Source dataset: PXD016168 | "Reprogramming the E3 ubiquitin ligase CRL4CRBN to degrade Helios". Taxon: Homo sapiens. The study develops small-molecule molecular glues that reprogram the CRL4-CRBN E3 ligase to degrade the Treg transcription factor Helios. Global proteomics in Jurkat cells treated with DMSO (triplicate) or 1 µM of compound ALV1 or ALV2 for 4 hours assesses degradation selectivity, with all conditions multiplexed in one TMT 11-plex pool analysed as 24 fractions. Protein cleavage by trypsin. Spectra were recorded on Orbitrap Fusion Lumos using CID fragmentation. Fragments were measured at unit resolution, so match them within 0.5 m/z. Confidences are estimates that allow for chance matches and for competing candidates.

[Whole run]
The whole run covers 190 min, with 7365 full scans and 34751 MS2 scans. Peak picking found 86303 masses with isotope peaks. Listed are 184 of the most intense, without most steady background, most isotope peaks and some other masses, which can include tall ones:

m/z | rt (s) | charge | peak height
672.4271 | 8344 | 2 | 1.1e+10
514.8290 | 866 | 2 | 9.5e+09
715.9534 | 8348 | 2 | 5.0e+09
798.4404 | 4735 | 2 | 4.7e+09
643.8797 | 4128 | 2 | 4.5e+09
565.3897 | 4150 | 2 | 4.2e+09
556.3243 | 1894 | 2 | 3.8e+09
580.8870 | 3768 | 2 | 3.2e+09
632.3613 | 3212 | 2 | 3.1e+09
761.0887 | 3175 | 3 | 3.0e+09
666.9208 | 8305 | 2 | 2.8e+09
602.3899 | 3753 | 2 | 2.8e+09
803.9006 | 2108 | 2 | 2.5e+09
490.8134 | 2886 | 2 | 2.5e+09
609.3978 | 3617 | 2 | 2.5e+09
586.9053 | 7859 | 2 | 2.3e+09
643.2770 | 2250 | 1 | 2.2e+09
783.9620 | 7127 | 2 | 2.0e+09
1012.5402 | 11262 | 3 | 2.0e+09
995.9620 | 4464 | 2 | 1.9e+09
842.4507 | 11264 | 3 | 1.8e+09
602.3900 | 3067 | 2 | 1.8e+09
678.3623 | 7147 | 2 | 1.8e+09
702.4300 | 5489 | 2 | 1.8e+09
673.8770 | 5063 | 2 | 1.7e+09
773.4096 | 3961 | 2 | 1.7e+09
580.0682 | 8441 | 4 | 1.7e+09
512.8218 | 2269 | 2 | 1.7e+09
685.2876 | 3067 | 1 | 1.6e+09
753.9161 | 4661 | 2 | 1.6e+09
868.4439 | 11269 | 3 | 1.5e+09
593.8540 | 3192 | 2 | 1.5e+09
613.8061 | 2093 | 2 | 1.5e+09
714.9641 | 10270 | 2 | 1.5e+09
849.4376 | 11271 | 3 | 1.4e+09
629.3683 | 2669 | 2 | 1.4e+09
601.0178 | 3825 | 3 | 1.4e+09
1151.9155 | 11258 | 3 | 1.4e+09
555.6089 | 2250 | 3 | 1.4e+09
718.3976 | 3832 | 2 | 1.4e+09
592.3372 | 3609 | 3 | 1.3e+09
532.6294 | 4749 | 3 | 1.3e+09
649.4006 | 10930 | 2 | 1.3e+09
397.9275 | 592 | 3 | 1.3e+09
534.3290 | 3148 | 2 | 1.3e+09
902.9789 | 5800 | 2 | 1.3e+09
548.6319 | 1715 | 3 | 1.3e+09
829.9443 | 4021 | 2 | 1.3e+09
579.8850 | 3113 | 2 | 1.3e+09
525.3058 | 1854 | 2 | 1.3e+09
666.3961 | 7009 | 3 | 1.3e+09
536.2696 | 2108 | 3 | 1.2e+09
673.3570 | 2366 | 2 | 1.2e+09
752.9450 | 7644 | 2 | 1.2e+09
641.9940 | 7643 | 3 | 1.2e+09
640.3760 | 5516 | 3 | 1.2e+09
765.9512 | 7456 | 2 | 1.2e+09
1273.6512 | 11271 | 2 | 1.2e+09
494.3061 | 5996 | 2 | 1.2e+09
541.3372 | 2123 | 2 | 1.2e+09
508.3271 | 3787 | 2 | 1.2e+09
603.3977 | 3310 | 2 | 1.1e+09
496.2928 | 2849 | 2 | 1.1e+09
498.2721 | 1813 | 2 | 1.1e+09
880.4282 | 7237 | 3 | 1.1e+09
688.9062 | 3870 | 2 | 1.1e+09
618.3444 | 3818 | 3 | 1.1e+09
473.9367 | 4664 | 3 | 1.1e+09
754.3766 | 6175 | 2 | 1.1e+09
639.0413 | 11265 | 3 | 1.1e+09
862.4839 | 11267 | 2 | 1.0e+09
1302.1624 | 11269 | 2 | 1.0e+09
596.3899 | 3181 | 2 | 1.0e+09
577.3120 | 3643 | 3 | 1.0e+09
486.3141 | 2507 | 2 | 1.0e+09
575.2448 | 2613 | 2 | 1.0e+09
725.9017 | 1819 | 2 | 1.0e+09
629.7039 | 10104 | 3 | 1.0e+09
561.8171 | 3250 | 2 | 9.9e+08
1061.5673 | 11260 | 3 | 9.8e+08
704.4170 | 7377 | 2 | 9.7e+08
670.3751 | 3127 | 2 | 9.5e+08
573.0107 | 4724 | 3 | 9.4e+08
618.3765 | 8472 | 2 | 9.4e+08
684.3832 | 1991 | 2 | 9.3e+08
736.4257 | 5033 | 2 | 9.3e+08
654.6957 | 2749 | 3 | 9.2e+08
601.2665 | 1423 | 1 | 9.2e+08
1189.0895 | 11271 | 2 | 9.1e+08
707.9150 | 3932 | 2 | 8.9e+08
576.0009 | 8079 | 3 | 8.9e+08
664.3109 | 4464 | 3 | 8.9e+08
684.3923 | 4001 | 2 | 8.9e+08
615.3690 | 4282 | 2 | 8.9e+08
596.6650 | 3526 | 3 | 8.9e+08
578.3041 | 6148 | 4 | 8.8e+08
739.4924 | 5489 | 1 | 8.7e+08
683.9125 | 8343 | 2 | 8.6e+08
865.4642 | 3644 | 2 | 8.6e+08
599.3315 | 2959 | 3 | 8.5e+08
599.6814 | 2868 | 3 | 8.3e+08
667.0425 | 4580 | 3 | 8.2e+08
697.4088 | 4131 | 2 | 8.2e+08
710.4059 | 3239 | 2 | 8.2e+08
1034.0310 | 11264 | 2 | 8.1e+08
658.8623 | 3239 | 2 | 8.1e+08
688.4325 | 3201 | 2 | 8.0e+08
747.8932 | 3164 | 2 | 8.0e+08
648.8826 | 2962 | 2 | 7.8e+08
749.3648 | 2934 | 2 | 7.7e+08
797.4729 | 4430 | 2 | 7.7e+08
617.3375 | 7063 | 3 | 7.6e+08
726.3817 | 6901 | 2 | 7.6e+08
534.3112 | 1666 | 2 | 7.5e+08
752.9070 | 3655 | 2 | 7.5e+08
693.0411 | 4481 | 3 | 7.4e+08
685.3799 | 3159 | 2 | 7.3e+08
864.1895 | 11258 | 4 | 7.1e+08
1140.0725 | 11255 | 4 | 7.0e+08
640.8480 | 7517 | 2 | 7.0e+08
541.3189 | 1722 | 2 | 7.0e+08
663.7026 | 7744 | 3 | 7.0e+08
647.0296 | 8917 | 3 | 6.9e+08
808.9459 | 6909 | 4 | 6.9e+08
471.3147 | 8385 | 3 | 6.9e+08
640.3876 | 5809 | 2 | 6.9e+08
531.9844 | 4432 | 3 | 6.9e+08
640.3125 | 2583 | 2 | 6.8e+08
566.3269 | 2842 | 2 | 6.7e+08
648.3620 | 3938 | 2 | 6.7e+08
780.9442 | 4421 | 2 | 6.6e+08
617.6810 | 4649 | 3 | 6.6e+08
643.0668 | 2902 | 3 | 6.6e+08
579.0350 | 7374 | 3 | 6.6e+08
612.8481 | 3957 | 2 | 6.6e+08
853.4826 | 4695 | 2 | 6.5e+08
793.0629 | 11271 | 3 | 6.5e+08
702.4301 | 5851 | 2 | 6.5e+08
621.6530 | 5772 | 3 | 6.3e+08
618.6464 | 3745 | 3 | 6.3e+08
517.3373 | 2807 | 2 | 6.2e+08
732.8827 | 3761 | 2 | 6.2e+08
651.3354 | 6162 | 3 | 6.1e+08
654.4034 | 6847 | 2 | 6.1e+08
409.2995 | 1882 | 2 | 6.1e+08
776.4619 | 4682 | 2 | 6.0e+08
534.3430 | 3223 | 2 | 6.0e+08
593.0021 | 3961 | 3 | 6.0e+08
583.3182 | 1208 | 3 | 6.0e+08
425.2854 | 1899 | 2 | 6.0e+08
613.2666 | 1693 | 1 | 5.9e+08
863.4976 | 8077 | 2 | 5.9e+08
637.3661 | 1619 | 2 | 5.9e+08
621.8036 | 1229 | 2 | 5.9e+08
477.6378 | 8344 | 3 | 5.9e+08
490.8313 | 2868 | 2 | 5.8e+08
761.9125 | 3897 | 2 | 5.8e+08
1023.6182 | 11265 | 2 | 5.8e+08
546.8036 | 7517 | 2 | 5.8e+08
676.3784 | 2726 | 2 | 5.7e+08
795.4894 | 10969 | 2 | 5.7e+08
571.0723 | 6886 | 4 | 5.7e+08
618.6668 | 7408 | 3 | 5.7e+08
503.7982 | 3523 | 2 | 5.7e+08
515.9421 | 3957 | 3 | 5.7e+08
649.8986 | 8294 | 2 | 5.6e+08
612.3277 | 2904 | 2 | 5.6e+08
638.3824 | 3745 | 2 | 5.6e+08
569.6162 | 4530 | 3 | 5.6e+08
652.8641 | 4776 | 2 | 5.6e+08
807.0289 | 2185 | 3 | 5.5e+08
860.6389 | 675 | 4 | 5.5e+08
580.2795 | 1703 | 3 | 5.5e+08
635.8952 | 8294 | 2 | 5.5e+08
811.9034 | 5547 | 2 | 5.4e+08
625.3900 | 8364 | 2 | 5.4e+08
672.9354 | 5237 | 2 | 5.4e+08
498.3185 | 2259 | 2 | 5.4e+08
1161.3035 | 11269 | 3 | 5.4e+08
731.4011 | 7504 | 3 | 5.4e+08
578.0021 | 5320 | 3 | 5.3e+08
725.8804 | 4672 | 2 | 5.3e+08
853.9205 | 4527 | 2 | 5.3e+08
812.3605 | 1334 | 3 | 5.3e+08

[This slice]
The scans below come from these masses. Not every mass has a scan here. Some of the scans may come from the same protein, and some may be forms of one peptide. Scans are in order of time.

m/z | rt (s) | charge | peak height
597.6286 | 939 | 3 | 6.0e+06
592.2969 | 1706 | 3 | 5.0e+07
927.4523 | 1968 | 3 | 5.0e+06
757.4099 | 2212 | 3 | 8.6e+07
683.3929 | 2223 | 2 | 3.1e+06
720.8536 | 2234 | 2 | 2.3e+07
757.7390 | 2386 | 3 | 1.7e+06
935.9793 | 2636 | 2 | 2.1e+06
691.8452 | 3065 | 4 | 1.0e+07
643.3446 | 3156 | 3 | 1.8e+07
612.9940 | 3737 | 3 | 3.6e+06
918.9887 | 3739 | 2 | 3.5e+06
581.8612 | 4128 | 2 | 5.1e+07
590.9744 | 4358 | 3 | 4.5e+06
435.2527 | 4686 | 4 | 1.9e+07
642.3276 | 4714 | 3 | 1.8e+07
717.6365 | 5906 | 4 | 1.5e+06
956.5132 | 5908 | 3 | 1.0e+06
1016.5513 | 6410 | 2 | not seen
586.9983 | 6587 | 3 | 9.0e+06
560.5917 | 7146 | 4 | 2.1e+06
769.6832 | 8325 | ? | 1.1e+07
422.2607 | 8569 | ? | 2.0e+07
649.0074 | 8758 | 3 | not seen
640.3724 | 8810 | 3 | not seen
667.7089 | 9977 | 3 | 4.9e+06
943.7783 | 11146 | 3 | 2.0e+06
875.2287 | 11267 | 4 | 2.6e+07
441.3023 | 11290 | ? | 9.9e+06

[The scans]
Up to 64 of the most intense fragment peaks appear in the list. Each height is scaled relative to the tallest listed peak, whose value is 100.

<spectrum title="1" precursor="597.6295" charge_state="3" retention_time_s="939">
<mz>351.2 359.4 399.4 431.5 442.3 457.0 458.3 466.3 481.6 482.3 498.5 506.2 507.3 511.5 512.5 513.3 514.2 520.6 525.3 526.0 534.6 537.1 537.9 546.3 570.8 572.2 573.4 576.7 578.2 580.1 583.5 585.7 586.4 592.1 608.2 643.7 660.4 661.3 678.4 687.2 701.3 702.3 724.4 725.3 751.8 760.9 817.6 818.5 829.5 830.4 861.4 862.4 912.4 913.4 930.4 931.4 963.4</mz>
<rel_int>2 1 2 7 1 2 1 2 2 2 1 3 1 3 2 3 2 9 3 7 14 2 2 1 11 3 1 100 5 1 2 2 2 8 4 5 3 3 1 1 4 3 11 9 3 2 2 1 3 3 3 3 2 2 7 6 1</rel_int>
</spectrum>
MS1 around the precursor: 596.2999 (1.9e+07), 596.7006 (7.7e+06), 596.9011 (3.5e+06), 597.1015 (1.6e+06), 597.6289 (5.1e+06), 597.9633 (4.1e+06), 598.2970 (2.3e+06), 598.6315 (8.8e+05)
Proposed sequence: [+229.1629]-EVNEQTHFASM[+15.9949]PR
Confidence: near certain, 99%
From: NF-kappa-B-repressing factor (NKRF, O15226)
Assigned peaks: 534.6 = b7 2+, 724.4 = y6, 930.4 = b6, 701.3 = b4, 525.3 = b7-H2O 2+, 829.5 = b5, 506.2 = y4, 861.4 = y7, 913.4 = b6-NH3

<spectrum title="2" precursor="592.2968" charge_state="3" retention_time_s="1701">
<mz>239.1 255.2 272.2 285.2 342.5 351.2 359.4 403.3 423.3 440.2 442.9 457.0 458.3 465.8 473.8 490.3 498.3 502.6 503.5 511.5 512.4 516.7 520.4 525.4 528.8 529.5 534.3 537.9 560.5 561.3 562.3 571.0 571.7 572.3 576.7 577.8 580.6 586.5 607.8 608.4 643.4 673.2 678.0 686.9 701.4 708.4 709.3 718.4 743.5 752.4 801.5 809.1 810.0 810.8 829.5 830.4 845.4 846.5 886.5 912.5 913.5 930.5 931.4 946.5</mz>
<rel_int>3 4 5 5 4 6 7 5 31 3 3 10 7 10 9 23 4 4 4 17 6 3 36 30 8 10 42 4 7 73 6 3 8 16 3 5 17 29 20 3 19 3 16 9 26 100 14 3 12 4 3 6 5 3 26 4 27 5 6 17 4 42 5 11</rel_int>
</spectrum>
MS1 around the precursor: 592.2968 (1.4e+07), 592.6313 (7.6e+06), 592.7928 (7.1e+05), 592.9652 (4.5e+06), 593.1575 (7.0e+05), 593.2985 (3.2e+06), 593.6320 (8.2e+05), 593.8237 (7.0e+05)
Relative to scan 1, the neutral mass is about 16.00 Da lighter. Shared peaks include scan 1's b4, b5, b6 and b7 2+. Shifted by that mass: that scan's y4 to 490.3, y6 to 708.4, y7 to 845.4.
Proposed sequence: [+229.1629]-EVNEQTHFASMPR
Confidence: near certain, 99%
From: NF-kappa-B-repressing factor (NKRF, O15226)
Assigned peaks: 708.4 = y6, 561.3 = y5, 534.3 = b7 2+, 930.5 = b6, 423.3 = y7 2+, 525.4 = b7-H2O 2+, 586.5 = precursor-H2O 3+, 845.4 = y7, 829.5 = b5, 701.4 = b4, 490.3 = y4, 607.8 = b8 2+, 643.4 = b9 2+, 912.5 = b6-H2O, 572.3 = b3, 678.0 = b10-H2O 2+, 709.3 = y6 isotope, 743.5 = b11-H2O 2+, 946.5 = y8, 457.0 = b6-H2O 2+, 465.8 = b6 2+, 473.8 = y8 2+, 686.9 = b10 2+, 458.3 = b2, 562.3 = y5 isotope, 931.4 = b6 isotope, 403.3 = y3, 272.2 = y2, 846.5 = y7 isotope, 255.2 = y2-NH3, 537.9 = y9 2+, 752.4 = b11 2+, 830.4 = b5 isotope

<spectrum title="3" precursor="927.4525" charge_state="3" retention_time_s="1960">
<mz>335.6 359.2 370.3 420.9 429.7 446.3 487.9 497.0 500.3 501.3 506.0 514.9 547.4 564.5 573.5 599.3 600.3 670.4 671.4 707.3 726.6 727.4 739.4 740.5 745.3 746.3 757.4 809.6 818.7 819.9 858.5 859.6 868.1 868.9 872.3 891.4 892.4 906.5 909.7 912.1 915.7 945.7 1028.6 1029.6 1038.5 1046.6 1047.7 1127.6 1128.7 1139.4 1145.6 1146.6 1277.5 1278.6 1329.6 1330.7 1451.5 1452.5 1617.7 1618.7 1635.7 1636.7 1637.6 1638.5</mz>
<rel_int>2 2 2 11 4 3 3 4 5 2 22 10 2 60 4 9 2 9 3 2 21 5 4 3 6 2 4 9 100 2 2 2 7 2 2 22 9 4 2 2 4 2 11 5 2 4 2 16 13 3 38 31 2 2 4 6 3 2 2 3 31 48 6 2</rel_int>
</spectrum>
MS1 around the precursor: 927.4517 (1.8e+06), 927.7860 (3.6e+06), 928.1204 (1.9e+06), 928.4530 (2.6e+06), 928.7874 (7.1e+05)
Proposed sequence: [+229.1629]-AQAVASTSTVPSPSQTM[+15.9949]PSC[+57.0215]TSPSR
Confidence: near certain, 99%
From: AN1-type zinc finger protein 2B (ZFAND2B, Q8WV99)
Assigned peaks: 818.7 = y15 2+, 1145.6 = b10, 1146.6 = b10 isotope, 1635.7 = y15, 891.4 = y8, 726.6 = y13 2+, 1127.6 = b10-H2O, 1128.7 = b10-H2O isotope, 1028.6 = b9-H2O or b19-H2O 2+, 420.9 = b7-H2O 2+, 514.9 = b9-H2O 2+, 670.4 = b5, 892.4 = y8 isotope, 809.6 = y15-H2O 2+, 599.3 = b4, 868.1 = y16 2+, 500.3 = b3, 1046.6 = b9, 1329.6 = b12, 739.4 = b6-H2O, 757.4 = b6, 1451.5 = y13, 1618.7 = y15-NH3, 1139.4 = y10, 671.4 = b5 isotope, 858.5 = b7, 1617.7 = y15-H2O, 1452.5 = y13 isotope, 1047.7 = b9 isotope, 707.3 = y6, 600.3 = b4 isotope, 501.3 = b3 isotope, 359.2 = y3

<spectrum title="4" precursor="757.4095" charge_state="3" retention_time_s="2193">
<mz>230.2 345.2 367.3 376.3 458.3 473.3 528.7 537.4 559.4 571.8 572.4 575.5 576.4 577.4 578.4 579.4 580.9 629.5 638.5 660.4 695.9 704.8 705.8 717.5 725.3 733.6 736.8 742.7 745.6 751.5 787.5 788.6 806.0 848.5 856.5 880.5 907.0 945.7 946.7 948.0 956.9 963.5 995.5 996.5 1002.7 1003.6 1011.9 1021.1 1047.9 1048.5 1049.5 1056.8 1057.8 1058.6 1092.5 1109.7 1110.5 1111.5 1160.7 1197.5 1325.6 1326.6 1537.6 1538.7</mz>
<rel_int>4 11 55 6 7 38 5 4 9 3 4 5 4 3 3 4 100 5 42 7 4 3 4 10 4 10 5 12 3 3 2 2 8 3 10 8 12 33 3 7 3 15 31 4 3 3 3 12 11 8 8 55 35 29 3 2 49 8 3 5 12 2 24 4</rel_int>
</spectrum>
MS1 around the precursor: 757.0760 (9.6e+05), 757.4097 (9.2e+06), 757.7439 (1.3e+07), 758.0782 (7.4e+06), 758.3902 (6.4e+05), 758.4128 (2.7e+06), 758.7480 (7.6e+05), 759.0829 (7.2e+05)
Proposed sequence: [+229.1629]-DLTTGYDDSQPDK[+229.1629]K[+229.1629]
Confidence: near certain, 99%
From: Phosphopentomutase (PGM2, Q96G03)
Assigned peaks: 580.9 = y6 2+, 367.3 = y2 2+, 1110.5 = b8, 638.5 = y7 2+, 473.3 = y4 2+, 945.7 = y4, 995.5 = b7, 1537.6 = b12, 963.5 = y13 2+, 1325.6 = b10, 907.0 = y12 2+, 345.2 = b1, 733.6 = y2, 856.5 = y11 2+, 717.5 = b5, 559.4 = b3, 1111.5 = b8 isotope, 806.0 = y10 2+, 880.5 = b6, 948.0 = b13 2+, 660.4 = b4, 458.3 = b2, 376.3 = y1, 1197.5 = b9, 629.5 = y7-H2O 2+, 1538.7 = b12 isotope, 996.5 = b7 isotope, 695.9 = y8 2+, 537.4 = y5 2+, 848.5 = y3, 1092.5 = b8-H2O, 1160.7 = y6, 946.7 = y4 isotope, 1326.6 = b10 isotope

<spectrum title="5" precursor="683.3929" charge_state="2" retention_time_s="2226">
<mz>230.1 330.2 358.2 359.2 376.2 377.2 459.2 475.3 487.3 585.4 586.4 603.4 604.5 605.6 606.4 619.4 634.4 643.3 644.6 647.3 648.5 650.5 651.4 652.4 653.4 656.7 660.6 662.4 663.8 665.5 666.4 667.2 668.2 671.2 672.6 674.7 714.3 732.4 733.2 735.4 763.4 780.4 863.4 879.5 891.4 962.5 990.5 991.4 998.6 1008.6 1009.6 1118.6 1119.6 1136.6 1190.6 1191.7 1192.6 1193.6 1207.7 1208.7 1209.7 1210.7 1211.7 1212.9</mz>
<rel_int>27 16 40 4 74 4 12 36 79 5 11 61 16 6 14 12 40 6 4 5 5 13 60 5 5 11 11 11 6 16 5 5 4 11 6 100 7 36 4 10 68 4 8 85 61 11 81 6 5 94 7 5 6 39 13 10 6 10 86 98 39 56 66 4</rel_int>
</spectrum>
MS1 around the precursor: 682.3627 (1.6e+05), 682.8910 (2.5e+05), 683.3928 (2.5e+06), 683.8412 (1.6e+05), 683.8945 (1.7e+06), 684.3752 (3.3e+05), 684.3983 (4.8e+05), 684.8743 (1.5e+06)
Proposed sequence: [+229.1629]-QEFEQVK[+229.1629]
Confidence: near certain, 99%
From: Structural maintenance of chromosomes protein 1B (SMC1B, Q8NDV3)
Assigned peaks: 674.7 = precursor-H2O 2+, 1008.6 = y6, 879.5 = y5, 990.5 = b6, 487.3 = b2, 376.2 = y1, 763.4 = b4, 891.4 = b5, 603.4 = y3, 358.2 = b1, 634.4 = b3, 475.3 = y2, 732.4 = y4, 604.5 = y3 isotope, 330.2 = a1, 606.4 = a3, 459.2 = a2, 586.4 = y3-NH3, 962.5 = a6, 735.4 = a4, 863.4 = a5, 1009.6 = y6 isotope, 714.3 = y4-H2O, 585.4 = y3-H2O, 733.2 = y4 isotope, 377.2 = y1 isotope

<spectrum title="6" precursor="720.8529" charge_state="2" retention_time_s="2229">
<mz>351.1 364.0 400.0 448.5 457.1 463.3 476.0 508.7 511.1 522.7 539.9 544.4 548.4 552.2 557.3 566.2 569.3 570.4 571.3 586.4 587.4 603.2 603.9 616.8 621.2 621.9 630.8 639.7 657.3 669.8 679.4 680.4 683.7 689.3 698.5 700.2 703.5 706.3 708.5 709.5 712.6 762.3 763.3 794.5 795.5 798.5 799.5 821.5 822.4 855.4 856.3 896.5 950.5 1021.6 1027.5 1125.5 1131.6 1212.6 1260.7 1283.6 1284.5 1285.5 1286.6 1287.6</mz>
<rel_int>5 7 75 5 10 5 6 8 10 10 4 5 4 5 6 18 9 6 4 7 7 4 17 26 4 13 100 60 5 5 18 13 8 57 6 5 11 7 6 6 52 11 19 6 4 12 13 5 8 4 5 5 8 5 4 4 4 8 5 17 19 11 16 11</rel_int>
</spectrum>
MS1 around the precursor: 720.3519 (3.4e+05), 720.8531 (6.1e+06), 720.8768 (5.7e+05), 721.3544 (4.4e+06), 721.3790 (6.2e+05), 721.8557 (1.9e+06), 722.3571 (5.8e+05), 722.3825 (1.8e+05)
Proposed sequence: unassigned

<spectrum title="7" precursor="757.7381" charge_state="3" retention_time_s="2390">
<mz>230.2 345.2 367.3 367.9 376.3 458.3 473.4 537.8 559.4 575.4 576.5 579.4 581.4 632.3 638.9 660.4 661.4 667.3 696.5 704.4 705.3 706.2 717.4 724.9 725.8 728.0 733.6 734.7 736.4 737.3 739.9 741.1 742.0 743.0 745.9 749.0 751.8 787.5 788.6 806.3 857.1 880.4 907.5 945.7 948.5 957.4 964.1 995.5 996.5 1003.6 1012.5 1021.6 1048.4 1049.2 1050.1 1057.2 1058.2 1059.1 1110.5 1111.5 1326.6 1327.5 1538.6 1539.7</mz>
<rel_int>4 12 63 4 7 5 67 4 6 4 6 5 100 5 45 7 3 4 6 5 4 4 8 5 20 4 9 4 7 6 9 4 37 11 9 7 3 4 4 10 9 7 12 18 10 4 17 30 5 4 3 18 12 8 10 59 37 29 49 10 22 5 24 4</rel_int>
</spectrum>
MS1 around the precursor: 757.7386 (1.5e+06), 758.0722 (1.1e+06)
Against scan 4, the neutral mass is about 0.99 Da heavier. Shared peaks include that scan's y1, y2, y2 2+, y4, y4 2+, y7 2+, y10 2+ and y12 2+.
Proposed sequence: [+229.1629]-DLTTGYDDSQ[+0.9840]PDK[+229.1629]K[+229.1629]
Confidence: near certain, 98%
From: Phosphopentomutase (PGM2, Q96G03)
Assigned peaks: 581.4 = y6 2+, 473.4 = y4 2+, 367.3 = y2 2+, 1110.5 = b8, 638.9 = y7 2+, 995.5 = b7, 1538.6 = b12, 1326.6 = b10, 945.7 = y4, 964.1 = y13 2+, 907.5 = y12 2+, 345.2 = b1, 1111.5 = b8 isotope, 806.3 = y10 2+, 948.5 = b13 2+, 857.1 = y11 2+, 733.6 = y2, 717.4 = b5, 660.4 = b4, 880.4 = b6, 376.3 = y1, 559.4 = b3, 696.5 = y8 2+, 458.3 = b2, 996.5 = b7 isotope, 1327.5 = b10 isotope, 1539.7 = b12 isotope, 734.7 = y2 isotope, 751.8 = precursor-H2O 3+, 661.4 = b4 isotope

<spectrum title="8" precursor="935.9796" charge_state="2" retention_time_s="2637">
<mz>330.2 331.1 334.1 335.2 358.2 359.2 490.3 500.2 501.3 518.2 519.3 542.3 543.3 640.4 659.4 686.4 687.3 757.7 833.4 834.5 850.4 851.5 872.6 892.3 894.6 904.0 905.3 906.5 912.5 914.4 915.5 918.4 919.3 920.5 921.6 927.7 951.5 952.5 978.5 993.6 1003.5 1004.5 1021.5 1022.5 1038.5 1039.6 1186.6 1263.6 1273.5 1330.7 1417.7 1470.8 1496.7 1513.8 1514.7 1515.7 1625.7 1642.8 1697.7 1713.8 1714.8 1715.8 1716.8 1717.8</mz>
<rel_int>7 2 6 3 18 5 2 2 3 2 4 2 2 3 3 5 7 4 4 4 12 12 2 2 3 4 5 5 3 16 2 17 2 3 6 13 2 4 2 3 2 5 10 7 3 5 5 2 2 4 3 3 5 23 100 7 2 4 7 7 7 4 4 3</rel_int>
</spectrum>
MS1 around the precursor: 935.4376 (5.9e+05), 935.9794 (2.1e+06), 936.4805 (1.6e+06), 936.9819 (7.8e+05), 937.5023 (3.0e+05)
Proposed sequence: [+229.1629]-QPSGSFSTPGSATYVR
Confidence: very likely, 90%
From: Signal-induced proliferation-associated 1-like protein 3 (SIPA1L3, O60292)
Assigned peaks: 1513.8 = y15, 358.2 = b1, 927.7 = precursor-NH3 2+, 850.4 = y8, 1021.5 = b8, 330.2 = a1, 1022.5 = b8 isotope, 359.2 = b1 isotope, 1004.5 = b8-NH3, 1496.7 = y15-NH3, 686.4 = b5, 1417.7 = b13-NH3, 920.5 = b7, 1038.5 = y10, 993.6 = a8, 1003.5 = b8-H2O, 542.3 = b3, 951.5 = y9

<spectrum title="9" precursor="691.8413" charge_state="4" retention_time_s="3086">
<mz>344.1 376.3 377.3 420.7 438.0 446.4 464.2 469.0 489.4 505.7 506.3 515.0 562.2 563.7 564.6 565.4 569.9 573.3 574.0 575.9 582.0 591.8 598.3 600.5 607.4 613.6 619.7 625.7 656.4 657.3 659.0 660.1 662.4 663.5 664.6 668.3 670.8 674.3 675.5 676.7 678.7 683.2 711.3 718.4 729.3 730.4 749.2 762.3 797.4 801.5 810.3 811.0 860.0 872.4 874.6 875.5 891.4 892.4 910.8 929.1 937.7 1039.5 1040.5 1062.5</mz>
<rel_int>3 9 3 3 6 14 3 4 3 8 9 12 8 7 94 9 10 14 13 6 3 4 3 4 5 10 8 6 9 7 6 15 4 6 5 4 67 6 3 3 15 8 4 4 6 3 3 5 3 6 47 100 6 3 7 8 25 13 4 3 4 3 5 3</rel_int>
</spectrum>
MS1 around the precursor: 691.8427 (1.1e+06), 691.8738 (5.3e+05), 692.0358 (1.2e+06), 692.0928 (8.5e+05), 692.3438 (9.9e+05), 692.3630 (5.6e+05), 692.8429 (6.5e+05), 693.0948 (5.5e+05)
Relative to scan 3, this peptide measures about 16.00 Da lighter. Shared peaks include scan 3's b5 and y8. Moved by the same mass, divided by the ion's charge: that scan's y13 2+ to 718.4, y15 2+ to 810.3, y16 2+ to 860.0.
Proposed sequence: [+229.1629]-AQAVASTSTVPSPSQTMPSC[+57.0215]TSPSR
Confidence: very likely, 90%
From: AN1-type zinc finger protein 2B (ZFAND2B, Q8WV99)
Assigned peaks: 670.8 = b5, 810.3 = y15 2+, 891.4 = y8, 446.4 = y4, 892.4 = y8 isotope, 656.4 = b12-H2O 2+, 860.0 = y16 2+, 718.4 = y13 2+

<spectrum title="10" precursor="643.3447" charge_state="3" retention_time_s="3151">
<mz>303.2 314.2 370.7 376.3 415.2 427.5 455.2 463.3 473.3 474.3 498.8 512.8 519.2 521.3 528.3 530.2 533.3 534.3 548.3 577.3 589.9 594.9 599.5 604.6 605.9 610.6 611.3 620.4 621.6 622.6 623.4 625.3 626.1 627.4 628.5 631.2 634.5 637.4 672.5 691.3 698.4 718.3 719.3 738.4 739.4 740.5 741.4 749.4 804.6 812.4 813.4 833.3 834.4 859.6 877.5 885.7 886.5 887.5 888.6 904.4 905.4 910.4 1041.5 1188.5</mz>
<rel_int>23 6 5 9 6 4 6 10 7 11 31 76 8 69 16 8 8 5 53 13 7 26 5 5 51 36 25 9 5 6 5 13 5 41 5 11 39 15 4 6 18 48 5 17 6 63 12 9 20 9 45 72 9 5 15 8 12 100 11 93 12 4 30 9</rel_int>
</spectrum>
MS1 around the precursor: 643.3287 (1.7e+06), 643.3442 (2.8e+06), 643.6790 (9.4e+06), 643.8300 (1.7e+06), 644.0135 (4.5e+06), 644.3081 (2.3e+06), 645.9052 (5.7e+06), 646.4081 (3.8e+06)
Proposed sequence: [+229.1629]-GQLVLFHADGQTEQR
Confidence: near certain, 99%
From: N-acetylglucosamine-1-phosphodiester alpha-N-acetylglucosaminidase (NAGPA, Q9UK23)
Assigned peaks: 887.5 = b6, 904.4 = y8, 512.8 = b7 2+, 833.3 = y7, 521.3 = y9 2+, 740.5 = b5, 548.3 = b8 2+, 605.9 = b9 2+, 718.3 = y6, 813.4 = b13 2+, 627.4 = b4, 634.5 = b10 2+, 1041.5 = y9, 594.9 = y10 2+, 303.2 = y2, 804.6 = b13-H2O 2+, 698.4 = b11 2+, 528.3 = b3, 877.5 = b14 2+, 637.4 = precursor-H2O 3+, 625.3 = b10-H2O 2+, 905.4 = y8 isotope, 741.4 = b5 isotope, 888.6 = b6 isotope, 812.4 = y14-H2O 2+, 1188.5 = y10, 834.4 = y7 isotope, 533.3 = y4, 719.3 = y6 isotope, 628.5 = b4 isotope, 599.5 = a4, 859.6 = a6

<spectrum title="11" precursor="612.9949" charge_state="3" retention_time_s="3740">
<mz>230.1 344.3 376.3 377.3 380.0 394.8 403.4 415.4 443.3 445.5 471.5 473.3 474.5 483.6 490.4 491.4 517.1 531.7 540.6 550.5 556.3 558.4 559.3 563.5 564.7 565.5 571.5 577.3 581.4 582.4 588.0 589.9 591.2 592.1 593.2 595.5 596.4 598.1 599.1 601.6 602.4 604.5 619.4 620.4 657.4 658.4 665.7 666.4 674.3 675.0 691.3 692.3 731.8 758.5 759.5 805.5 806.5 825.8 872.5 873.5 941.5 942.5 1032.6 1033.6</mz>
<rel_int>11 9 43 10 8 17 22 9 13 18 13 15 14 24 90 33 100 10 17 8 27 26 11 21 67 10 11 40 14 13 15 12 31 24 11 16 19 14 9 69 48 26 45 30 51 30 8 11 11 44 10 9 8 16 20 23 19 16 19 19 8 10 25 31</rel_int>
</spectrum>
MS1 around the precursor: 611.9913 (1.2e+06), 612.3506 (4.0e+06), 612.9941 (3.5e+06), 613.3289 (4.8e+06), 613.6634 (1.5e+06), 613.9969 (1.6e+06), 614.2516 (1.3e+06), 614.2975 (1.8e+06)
Proposed sequence: [+229.1629]-TQVVTNC[+57.0215]WENK[+229.1629]
Confidence: near certain, 99%
From: Kelch-like protein 15 (KLHL15, Q96M94)
Assigned peaks: 517.1 = b7 2+, 490.4 = y2, 657.4 = b4, 619.4 = y3, 376.3 = y1, 491.4 = y2 isotope, 591.2 = y7 2+, 558.4 = b3, 1032.6 = b7, 483.6 = y5 2+, 805.5 = y4, 403.4 = y4 2+, 872.5 = b6, 540.6 = y6 2+, 758.5 = b5, 473.3 = y2-NH3, 559.3 = b3 isotope, 674.3 = b9 2+, 377.3 = y1 isotope, 380.0 = b5 2+, 731.8 = b10 2+

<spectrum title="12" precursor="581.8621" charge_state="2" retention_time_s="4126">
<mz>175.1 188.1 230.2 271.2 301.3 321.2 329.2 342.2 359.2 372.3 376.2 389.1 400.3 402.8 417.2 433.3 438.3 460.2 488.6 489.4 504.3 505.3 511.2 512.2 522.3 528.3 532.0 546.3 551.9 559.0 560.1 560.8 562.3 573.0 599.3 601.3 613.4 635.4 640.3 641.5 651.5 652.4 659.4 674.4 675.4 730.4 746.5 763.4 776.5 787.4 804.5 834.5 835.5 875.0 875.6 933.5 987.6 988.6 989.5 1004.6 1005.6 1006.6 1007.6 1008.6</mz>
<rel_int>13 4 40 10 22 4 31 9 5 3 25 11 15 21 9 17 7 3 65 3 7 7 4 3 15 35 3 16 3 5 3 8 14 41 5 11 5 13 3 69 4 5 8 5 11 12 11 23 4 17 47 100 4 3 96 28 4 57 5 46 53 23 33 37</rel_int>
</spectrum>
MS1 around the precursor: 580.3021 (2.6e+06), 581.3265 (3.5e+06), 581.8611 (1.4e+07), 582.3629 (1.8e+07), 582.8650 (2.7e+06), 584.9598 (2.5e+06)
Proposed sequence: [+229.1629]-VAQIYAIR
Confidence: near certain, 99%
From: Small ribosomal subunit protein uS9 (RPS16, P62249)
Assigned peaks: 834.5 = y7, 875.6 = b6, 641.5 = b4, 988.6 = b7, 804.5 = b5, 573.0 = precursor-H2O 2+, 528.3 = b3, 329.2 = b1, 763.4 = y6, 301.3 = a1, 787.4 = b5-NH3, 400.3 = b2, 522.3 = y4, 175.1 = y1, 635.4 = y5, 746.5 = y6-NH3, 271.2 = y2-NH3, 342.2 = y3-NH3, 505.3 = y4-NH3, 504.3 = y4-H2O, 359.2 = y3, 613.4 = a4, 989.5 = b7 isotope, 776.5 = a5, 511.2 = b3-NH3, 835.5 = y7 isotope, 372.3 = a2

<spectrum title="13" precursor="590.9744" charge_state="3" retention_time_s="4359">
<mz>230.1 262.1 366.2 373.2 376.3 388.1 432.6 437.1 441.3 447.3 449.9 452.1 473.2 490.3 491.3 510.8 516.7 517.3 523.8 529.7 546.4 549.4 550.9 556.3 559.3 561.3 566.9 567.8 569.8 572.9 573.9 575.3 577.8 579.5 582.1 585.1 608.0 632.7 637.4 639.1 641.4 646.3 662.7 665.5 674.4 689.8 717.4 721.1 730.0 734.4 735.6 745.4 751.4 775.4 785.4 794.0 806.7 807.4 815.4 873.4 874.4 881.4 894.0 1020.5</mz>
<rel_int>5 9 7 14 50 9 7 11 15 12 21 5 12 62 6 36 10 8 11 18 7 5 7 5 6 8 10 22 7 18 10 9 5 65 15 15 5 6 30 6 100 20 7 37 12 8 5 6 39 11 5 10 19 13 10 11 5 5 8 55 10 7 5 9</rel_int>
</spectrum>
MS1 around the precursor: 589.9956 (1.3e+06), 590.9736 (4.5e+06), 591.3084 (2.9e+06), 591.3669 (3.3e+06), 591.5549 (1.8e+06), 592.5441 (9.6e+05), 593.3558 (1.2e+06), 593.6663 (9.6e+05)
Proposed sequence: [+229.1629]-AEEDAQFNFNK[+229.1629]
Confidence: near certain, 99%
From: Structural maintenance of chromosomes protein 1B (SMC1B, Q8NDV3)
Assigned peaks: 641.4 = b9 2+, 490.3 = y2, 873.4 = b6, 376.3 = y1, 510.8 = b7 2+, 637.4 = y3, 567.8 = b8 2+, 449.9 = y5 2+, 646.3 = a4, 751.4 = y4, 585.1 = precursor-H2O 3+, 373.2 = b5 2+, 674.4 = b4, 734.4 = y4-NH3, 437.1 = b6 2+, 874.4 = b6 isotope, 745.4 = b5, 1020.5 = b7, 881.4 = y5-NH3, 491.3 = y2 isotope, 559.3 = b3, 549.4 = y7 2+, 735.6 = y4-NH3 isotope

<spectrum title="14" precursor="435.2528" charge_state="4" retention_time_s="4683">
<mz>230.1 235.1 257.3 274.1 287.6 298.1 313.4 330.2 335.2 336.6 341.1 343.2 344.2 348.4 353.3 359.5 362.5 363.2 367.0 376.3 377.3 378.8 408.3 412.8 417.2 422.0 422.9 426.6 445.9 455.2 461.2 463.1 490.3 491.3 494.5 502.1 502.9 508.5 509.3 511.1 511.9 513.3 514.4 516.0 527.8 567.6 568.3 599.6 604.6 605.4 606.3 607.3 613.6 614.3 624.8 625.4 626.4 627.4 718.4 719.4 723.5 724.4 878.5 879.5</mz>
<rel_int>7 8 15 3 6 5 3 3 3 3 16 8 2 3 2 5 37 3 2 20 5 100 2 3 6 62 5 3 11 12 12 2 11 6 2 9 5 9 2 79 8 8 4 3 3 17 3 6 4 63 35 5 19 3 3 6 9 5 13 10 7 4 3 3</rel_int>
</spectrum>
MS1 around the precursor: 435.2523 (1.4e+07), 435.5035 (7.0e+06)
Proposed sequence: [+229.1629]-LFDLC[+57.0215]HPIHK[+229.1629]
Confidence: near certain, 99%
From: Structural maintenance of chromosomes protein 1B (SMC1B, Q8NDV3)
Assigned peaks: 378.8 = y7 3+, 511.1 = y6 2+, 605.4 = b3, 362.5 = y4 2+, 376.3 = y1, 613.6 = b8 2+, 567.6 = y7 2+, 341.1 = y6 3+, 257.3 = y2 2+, 718.4 = b4, 455.2 = b9 3+, 490.3 = b2, 626.4 = y3, 508.5 = b6 2+, 343.2 = b1, 513.3 = y2, 723.5 = y4, 377.3 = y1 isotope, 627.4 = y3 isotope, 514.4 = y2 isotope, 878.5 = b5, 624.8 = y8 2+

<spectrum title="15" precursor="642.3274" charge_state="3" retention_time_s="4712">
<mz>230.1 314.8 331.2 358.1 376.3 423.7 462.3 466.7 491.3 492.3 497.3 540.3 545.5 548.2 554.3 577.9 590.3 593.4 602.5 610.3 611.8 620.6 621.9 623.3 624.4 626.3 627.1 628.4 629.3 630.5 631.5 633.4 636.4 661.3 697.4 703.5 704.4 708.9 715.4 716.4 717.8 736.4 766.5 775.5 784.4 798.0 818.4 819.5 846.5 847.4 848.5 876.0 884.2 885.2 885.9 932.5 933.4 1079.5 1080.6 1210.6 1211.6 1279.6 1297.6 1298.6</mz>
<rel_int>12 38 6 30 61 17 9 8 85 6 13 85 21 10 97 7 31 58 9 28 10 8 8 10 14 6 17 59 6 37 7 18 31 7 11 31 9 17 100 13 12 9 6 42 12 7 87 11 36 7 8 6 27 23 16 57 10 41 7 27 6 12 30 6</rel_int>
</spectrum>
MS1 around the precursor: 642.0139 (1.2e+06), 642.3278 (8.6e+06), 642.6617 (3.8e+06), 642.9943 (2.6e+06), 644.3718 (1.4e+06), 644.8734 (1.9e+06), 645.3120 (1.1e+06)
Proposed sequence: [+229.1629]-TMQIDNFMSHDK[+229.1629]
Confidence: near certain, 99%
From: Coiled-coil domain-containing protein 82 (CCDC82, Q8N4S0)
Assigned peaks: 715.4 = y4, 554.3 = y7 2+, 818.4 = b5, 540.3 = b7 2+, 491.3 = y2, 376.3 = y1, 628.4 = y3, 932.5 = b6, 775.5 = b11 2+, 1079.5 = b7, 314.8 = y3 2+, 846.5 = y5, 590.3 = b3, 636.4 = precursor-H2O 3+, 703.5 = b4, 358.1 = y4 2+ or y1-H2O, 1297.6 = b9, 610.3 = y3-H2O, 1210.6 = b8, 545.5 = y7-H2O 2+, 423.7 = y5 2+, 708.9 = b10-H2O 2+, 716.4 = y4 isotope, 497.3 = y6 2+, 717.8 = b10 2+, 819.5 = b5 isotope, 697.4 = y4-H2O, 611.8 = y8 2+, 933.4 = b6 isotope, 704.4 = b4 isotope, 462.3 = b2, 466.7 = b6 2+, 847.4 = y5 isotope, 798.0 = y11 2+, 1080.6 = b7 isotope, 1211.6 = b8 isotope, 331.2 = b1, 629.3 = y3 isotope, 1298.6 = b9 isotope, 492.3 = y2 isotope, 766.5 = b11-H2O 2+

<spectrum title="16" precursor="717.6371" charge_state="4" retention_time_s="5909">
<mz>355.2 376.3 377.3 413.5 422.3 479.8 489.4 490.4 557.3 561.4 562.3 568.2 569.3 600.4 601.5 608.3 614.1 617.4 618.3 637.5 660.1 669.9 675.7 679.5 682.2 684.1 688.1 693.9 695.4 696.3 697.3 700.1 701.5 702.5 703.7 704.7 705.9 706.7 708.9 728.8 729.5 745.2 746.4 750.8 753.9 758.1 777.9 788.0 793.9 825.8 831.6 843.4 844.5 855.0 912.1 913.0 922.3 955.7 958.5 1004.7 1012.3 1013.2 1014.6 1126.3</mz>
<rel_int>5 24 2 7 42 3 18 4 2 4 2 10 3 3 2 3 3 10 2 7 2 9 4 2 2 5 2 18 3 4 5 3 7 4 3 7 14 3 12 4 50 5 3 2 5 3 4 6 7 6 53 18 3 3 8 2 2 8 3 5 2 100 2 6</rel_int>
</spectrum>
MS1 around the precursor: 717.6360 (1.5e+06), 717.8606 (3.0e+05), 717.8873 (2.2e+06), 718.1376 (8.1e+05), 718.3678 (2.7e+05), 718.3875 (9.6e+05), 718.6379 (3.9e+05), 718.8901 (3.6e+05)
Proposed sequence: [+229.1629]-K[+229.1629]YYAELC[+57.0215]APPGNSDPEQLK[+229.1629]
Confidence: near certain, 99%
From: Phosphopentomutase (PGM2, Q96G03)
Assigned peaks: 1013.2 = b14 2+, 729.5 = b8 2+, 422.3 = y5 2+, 376.3 = y1, 489.4 = y2, 693.9 = b7 2+, 843.4 = y5, 705.9 = y11 2+, 617.4 = y3, 912.1 = b12 2+, 955.7 = b13 2+, 1126.3 = b16 2+, 490.4 = y2 isotope, 855.0 = b11 2+, 844.5 = y5 isotope, 958.5 = y6, 377.3 = y1 isotope, 618.3 = y3 isotope

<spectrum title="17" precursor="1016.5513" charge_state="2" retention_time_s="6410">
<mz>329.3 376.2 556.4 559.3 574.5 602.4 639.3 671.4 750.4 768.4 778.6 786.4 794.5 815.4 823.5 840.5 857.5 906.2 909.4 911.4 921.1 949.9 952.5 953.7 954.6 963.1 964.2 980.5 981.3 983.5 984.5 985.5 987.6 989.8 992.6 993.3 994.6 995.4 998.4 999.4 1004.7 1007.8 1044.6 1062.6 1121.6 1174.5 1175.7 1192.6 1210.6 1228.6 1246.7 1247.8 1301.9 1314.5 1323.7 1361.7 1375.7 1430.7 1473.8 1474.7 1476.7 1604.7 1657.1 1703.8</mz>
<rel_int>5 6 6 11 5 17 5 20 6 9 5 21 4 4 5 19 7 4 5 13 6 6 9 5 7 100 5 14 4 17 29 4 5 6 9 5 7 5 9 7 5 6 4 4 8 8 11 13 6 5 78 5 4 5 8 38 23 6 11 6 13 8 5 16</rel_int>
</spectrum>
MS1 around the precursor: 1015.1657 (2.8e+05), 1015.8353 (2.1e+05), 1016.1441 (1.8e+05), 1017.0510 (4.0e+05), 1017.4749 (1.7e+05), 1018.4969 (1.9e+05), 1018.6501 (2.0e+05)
Proposed sequence: [+229.1629]-VVQN[+0.9840]DAYTAPALPSSIR
Confidence: near certain, 99%
From: Polymerase delta-interacting protein 3 (POLDIP3, Q9BY77)
Assigned peaks: 1246.7 = y12, 1361.7 = y13, 786.4 = b5, 671.4 = b4, 840.5 = y8, 1703.8 = y16, 1476.7 = y14, 911.4 = y9, 1192.6 = b9, 1473.8 = b12, 559.3 = y5, 1175.7 = y11, 768.4 = b5-H2O, 992.6 = a7, 1121.6 = b8, 1604.7 = y15, 1174.5 = b9-H2O, 994.6 = y10-H2O, 857.5 = b6, 1474.7 = b12 isotope, 556.4 = b3, 1247.8 = y12 isotope, 1228.6 = y12-H2O, 823.5 = y8-NH3, 329.3 = b1

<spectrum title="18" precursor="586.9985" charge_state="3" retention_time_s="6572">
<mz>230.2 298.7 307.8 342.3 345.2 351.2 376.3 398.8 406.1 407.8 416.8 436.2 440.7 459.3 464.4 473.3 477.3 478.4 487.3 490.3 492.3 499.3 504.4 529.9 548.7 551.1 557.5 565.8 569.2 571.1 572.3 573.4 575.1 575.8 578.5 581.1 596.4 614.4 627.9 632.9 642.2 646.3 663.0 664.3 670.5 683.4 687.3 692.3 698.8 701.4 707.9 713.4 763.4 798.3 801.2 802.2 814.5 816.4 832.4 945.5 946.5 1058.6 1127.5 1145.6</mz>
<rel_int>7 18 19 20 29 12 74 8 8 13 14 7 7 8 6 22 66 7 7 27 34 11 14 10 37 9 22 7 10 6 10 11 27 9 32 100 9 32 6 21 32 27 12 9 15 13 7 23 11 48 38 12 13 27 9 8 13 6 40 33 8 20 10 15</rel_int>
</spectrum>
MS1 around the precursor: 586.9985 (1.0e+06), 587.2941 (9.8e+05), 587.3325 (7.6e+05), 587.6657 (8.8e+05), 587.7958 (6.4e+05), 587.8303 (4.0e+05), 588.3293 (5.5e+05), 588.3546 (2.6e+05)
Proposed sequence: [+229.1629]-N[+0.9840]TAEWLLSHTK[+229.1629]
Confidence: near certain, 99%
From: Purine nucleoside phosphorylase (PNP, P00491)
Assigned peaks: 581.1 = precursor-H2O 3+, 376.3 = y1, 477.3 = y2, 701.4 = y4, 832.4 = b5, 707.9 = y10 2+, 945.5 = b6, 614.4 = y3, 642.2 = b9 2+, 345.2 = b1, 646.3 = b4, 692.3 = b10 2+, 557.5 = y7 2+, 473.3 = b6 2+, 632.9 = b9-H2O 2+, 1058.6 = b7, 307.8 = y3 2+, 1145.6 = b8, 416.8 = b5 2+, 683.4 = y4-H2O or b10-H2O 2+, 407.8 = y5 2+ or b5-H2O 2+, 814.5 = y5, 351.2 = y4 2+, 499.3 = b3-H2O, 573.4 = b8 2+, 529.9 = b7 2+, 596.4 = y3-H2O, 398.8 = y5-H2O 2+, 459.3 = y2-H2O, 946.5 = b6 isotope, 478.4 = y2 isotope

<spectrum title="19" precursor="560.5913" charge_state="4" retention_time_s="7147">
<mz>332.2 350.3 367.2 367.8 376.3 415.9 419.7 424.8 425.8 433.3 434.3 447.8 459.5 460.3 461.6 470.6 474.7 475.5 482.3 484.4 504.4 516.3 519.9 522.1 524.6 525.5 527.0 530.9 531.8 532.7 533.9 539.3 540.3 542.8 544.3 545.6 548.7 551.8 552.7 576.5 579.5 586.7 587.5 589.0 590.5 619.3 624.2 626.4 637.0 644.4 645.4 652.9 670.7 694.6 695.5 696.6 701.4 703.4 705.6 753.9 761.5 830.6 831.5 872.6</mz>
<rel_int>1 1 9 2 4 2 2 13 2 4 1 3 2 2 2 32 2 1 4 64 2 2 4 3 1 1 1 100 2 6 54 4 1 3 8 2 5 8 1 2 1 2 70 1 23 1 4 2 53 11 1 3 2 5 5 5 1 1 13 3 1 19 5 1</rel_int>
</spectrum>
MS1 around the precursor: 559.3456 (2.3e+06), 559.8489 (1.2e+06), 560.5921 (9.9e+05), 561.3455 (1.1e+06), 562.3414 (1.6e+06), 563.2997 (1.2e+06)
Proposed sequence: [+229.1629]-TISIWHVLPDDK[+229.1629]K[+229.1629]
Confidence: near certain, 99%
From: Mitogen-activated protein kinase kinase kinase 5 (MAP3K5, Q99683)
Assigned peaks: 530.9 = y5 2+, 587.5 = y6 2+, 484.4 = b6 2+, 533.9 = b7 2+, 637.0 = y7 2+, 590.5 = b8 2+, 830.6 = b5 or y3-H2O, 424.8 = y3 2+, 705.6 = y8 2+, 644.4 = b4, 367.2 = y2 2+, 376.3 = y1, 753.9 = b11 2+, 645.4 = b4 isotope

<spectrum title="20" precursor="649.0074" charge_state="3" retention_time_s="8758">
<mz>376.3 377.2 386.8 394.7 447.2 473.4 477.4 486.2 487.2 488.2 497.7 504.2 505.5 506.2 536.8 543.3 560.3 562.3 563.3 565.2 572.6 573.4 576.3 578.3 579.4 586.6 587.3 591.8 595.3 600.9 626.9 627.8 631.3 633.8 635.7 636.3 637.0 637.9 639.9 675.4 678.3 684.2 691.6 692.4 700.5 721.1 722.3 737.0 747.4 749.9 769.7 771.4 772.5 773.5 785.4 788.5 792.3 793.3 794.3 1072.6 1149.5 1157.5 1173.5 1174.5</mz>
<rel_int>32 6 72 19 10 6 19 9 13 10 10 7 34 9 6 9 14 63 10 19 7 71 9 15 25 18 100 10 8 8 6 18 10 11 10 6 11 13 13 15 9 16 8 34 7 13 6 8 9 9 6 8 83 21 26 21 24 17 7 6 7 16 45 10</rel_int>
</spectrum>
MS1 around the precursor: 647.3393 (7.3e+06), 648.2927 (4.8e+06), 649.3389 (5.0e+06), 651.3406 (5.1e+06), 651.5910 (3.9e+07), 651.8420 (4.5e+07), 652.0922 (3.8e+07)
Proposed sequence: [+229.1629]-FHM[+15.9949]YEGYPLWK[+229.1629]
Confidence: near certain, 99%
From: Purine nucleoside phosphorylase (PNP, P00491)
Assigned peaks: 587.3 = b7 2+, 772.5 = y4, 386.8 = y4 2+, 562.3 = y2, 1173.5 = b7, 505.5 = b6 2+, 692.4 = b9 2+, 376.3 = y1, 773.5 = y4 isotope, 477.4 = b5 2+, 675.4 = y3, 578.3 = b7-H2O 2+, 635.7 = b8 2+, 1174.5 = b7 isotope, 563.3 = y2 isotope, 626.9 = b8-H2O 2+

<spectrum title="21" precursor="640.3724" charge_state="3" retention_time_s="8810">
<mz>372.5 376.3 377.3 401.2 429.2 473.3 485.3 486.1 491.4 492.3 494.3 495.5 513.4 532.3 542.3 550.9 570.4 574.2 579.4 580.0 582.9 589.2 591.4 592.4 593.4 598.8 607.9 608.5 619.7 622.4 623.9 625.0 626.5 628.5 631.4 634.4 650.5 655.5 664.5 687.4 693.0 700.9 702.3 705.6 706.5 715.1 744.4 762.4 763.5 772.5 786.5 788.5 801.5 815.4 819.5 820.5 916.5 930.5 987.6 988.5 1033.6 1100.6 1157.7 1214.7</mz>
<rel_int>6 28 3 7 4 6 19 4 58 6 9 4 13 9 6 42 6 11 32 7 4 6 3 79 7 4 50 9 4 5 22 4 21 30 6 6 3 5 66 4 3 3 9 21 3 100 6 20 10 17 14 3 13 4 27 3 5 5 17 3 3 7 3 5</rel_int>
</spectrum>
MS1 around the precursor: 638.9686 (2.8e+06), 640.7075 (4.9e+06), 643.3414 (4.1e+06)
Proposed sequence: [+229.1629]-VAIIC[+57.0215]GSGLGGLTDK[+229.1629]
Confidence: near certain, 99%
From: Purine nucleoside phosphorylase (PNP, P00491)
Assigned peaks: 715.1 = b13 2+, 592.4 = y3, 664.5 = b12 2+, 491.4 = y2, 607.9 = b11 2+, 550.9 = b9 2+, 579.4 = b10 2+, 376.3 = y1, 819.5 = y6, 626.5 = b4, 762.4 = y5, 485.3 = b8-H2O 2+ or a3, 772.5 = b14 2+, 987.6 = b8, 786.5 = b5, 801.5 = y6-H2O, 513.4 = b3, 763.5 = y5 isotope, 608.5 = b4-H2O, 494.3 = b8 2+, 1100.6 = b9, 593.4 = y3 isotope, 744.4 = y5-H2O, 492.3 = y2 isotope, 570.4 = b10-H2O 2+, 473.3 = y2-H2O, 1214.7 = b11, 930.5 = b7, 687.4 = y4-H2O, 820.5 = y6 isotope, 1157.7 = b10, 377.3 = y1 isotope, 988.5 = b8 isotope

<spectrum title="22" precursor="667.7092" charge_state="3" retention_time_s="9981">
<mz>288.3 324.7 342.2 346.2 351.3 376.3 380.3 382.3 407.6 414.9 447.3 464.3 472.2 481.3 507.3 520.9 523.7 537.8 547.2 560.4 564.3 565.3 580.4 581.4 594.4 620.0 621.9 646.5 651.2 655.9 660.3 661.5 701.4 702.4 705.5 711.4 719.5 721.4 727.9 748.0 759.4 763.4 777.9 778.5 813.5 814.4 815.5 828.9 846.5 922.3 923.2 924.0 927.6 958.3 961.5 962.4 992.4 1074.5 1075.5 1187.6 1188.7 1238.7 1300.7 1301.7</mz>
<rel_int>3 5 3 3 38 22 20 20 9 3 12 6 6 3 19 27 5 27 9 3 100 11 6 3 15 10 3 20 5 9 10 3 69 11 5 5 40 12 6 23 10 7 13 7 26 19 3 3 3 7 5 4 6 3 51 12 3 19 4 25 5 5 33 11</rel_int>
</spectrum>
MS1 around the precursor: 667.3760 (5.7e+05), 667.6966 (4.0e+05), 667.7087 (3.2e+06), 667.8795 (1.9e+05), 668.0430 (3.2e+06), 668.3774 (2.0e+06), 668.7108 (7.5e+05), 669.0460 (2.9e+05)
Proposed sequence: [+229.1629]-DSDLVSDILIHGMK[+229.1629]
Confidence: near certain, 99%
From: DIS3-like exonuclease 1 (DIS3L, Q8TF46)
Assigned peaks: 564.3 = y3, 701.4 = y4, 961.5 = b7, 719.5 = b11 2+, 351.3 = y4 2+, 1300.7 = b10, 520.9 = y7 2+, 537.8 = b8 2+, 813.5 = b13 2+, 1187.6 = b9, 748.0 = b12 2+, 376.3 = y1, 1074.5 = b8, 507.3 = y2, 814.4 = y5, 594.4 = b9 2+, 962.4 = b7 isotope, 702.4 = y4 isotope, 1301.7 = b10 isotope, 565.3 = y3 isotope, 759.4 = b5, 660.3 = b4, 547.2 = b3, 407.6 = y5 2+, 472.2 = b7-H2O 2+, 727.9 = y11 2+, 464.3 = y6 2+, 927.6 = y6, 1188.7 = b9 isotope, 1075.5 = b8 isotope, 815.5 = y5 isotope, 828.9 = y13 2+, 481.3 = b7 2+, 621.9 = y9 2+, 846.5 = b6

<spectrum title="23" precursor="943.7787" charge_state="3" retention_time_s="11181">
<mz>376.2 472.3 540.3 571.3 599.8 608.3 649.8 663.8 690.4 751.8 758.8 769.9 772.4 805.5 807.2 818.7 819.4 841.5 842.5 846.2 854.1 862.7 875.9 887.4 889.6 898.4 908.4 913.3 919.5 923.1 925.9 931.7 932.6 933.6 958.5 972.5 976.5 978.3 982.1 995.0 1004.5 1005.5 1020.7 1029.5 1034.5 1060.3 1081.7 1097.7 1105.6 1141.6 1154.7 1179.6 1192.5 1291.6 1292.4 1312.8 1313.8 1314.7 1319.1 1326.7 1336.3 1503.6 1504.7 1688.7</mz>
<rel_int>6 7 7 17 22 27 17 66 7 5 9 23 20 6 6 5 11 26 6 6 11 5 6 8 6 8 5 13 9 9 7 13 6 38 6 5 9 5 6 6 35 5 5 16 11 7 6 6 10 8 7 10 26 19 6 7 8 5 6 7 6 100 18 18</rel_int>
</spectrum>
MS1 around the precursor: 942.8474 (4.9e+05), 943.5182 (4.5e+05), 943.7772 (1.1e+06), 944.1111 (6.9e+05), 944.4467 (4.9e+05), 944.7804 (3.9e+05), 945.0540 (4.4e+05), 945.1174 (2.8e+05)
Proposed sequence: [+229.1629]-LEFAQDAHGQPDVSAFDFTSMMR
Confidence: near certain, 99%
From: [F-actin]-monooxygenase MICAL1 (MICAL1, Q8TDZ2)
Assigned peaks: 1503.6 = y13, 663.8 = b10 2+, 933.6 = b6, 1004.5 = b7, 608.3 = y5-NH3, 1192.5 = y10, 769.9 = b12 2+, 599.8 = b9 2+, 772.4 = y6, 1291.6 = y11, 1688.7 = y15, 1504.7 = y13 isotope, 571.3 = b8 2+, 1029.5 = b17 2+, 913.3 = y16 2+, 819.4 = b13 2+, 1034.5 = y8, 854.1 = b14-H2O 2+, 1105.6 = y9, 1179.6 = y21 2+, 976.5 = a7, 1141.6 = b8, 898.4 = b15 2+, 887.4 = y7, 1326.7 = b10, 690.4 = b4, 472.3 = b2, 1319.1 = b22-H2O 2+, 889.6 = b15-H2O 2+, 1292.4 = y11 isotope, 1005.5 = b7 isotope

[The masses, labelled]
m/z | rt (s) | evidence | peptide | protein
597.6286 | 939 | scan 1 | [+229.1629]-EVNEQTHFASM[+15.9949]PR | NKRF
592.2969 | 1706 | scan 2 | [+229.1629]-EVNEQTHFASMPR | NKRF
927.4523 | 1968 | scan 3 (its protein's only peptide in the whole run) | [+229.1629]-AQAVASTSTVPSPSQTM[+15.9949]PSC[+57.0215]TSPSR | ZFAND2B (rests on one peptide)
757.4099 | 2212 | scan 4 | [+229.1629]-DLTTGYDDSQPDK[+229.1629]K[+229.1629] | PGM2
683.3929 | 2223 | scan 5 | [+229.1629]-QEFEQVK[+229.1629] | SMC1B
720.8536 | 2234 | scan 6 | unknown | -
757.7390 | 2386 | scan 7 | [+229.1629]-DLTTGYDDSQ[+0.9840]PDK[+229.1629]K[+229.1629] | PGM2
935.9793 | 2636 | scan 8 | [+229.1629]-QPSGSFSTPGSATYVR | SIPA1L3
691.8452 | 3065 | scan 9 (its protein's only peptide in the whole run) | [+229.1629]-AQAVASTSTVPSPSQTMPSC[+57.0215]TSPSR | ZFAND2B (rests on one peptide)
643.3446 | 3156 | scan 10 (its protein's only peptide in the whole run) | [+229.1629]-GQLVLFHADGQTEQR | NAGPA (rests on one peptide)
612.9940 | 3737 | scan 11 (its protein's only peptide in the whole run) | [+229.1629]-TQVVTNC[+57.0215]WENK[+229.1629] | KLHL15 (rests on one peptide)
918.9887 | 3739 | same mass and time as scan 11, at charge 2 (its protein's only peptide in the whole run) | [+229.1629]-TQVVTNC[+57.0215]WENK[+229.1629] | KLHL15 (rests on one peptide)
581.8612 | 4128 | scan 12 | [+229.1629]-VAQIYAIR | RPS16
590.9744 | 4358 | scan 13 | [+229.1629]-AEEDAQFNFNK[+229.1629] | SMC1B
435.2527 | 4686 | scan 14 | [+229.1629]-LFDLC[+57.0215]HPIHK[+229.1629] | SMC1B
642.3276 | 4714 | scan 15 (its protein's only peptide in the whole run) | [+229.1629]-TMQIDNFMSHDK[+229.1629] | CCDC82 (rests on one peptide)
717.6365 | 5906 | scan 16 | [+229.1629]-K[+229.1629]YYAELC[+57.0215]APPGNSDPEQLK[+229.1629] | PGM2
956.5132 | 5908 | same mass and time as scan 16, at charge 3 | [+229.1629]-K[+229.1629]YYAELC[+57.0215]APPGNSDPEQLK[+229.1629] | PGM2
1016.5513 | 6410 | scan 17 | [+229.1629]-VVQN[+0.9840]DAYTAPALPSSIR | POLDIP3
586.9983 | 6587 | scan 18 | [+229.1629]-N[+0.9840]TAEWLLSHTK[+229.1629] | PNP
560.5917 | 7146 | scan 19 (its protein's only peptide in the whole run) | [+229.1629]-TISIWHVLPDDK[+229.1629]K[+229.1629] | MAP3K5 (rests on one peptide)
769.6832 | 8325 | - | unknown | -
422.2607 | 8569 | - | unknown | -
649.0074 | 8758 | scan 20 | [+229.1629]-FHM[+15.9949]YEGYPLWK[+229.1629] | PNP
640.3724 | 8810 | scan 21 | [+229.1629]-VAIIC[+57.0215]GSGLGGLTDK[+229.1629] | PNP
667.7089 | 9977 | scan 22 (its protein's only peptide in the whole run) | [+229.1629]-DSDLVSDILIHGMK[+229.1629] | DIS3L (rests on one peptide)
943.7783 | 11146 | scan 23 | [+229.1629]-LEFAQDAHGQPDVSAFDFTSMMR | MICAL1
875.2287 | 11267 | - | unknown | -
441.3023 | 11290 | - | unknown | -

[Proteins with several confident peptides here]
- Scans 4, 7 and 16: 2 peptides of Phosphopentomutase (PGM2, Q96G03). These scans cover residues 520-533 and 567-585 of its 612 residues.
- Scans 5, 13 and 14: 3 peptides of Structural maintenance of chromosomes protein 1B (SMC1B, Q8NDV3). These scans cover residues 178-188, 519-528 and 1053-1059 of its 1235 residues.
- Scans 18, 20 and 21: 3 peptides of Purine nucleoside phosphorylase (PNP, P00491). These scans cover residues 12-22, 27-41 and 85-95 of its 289 residues.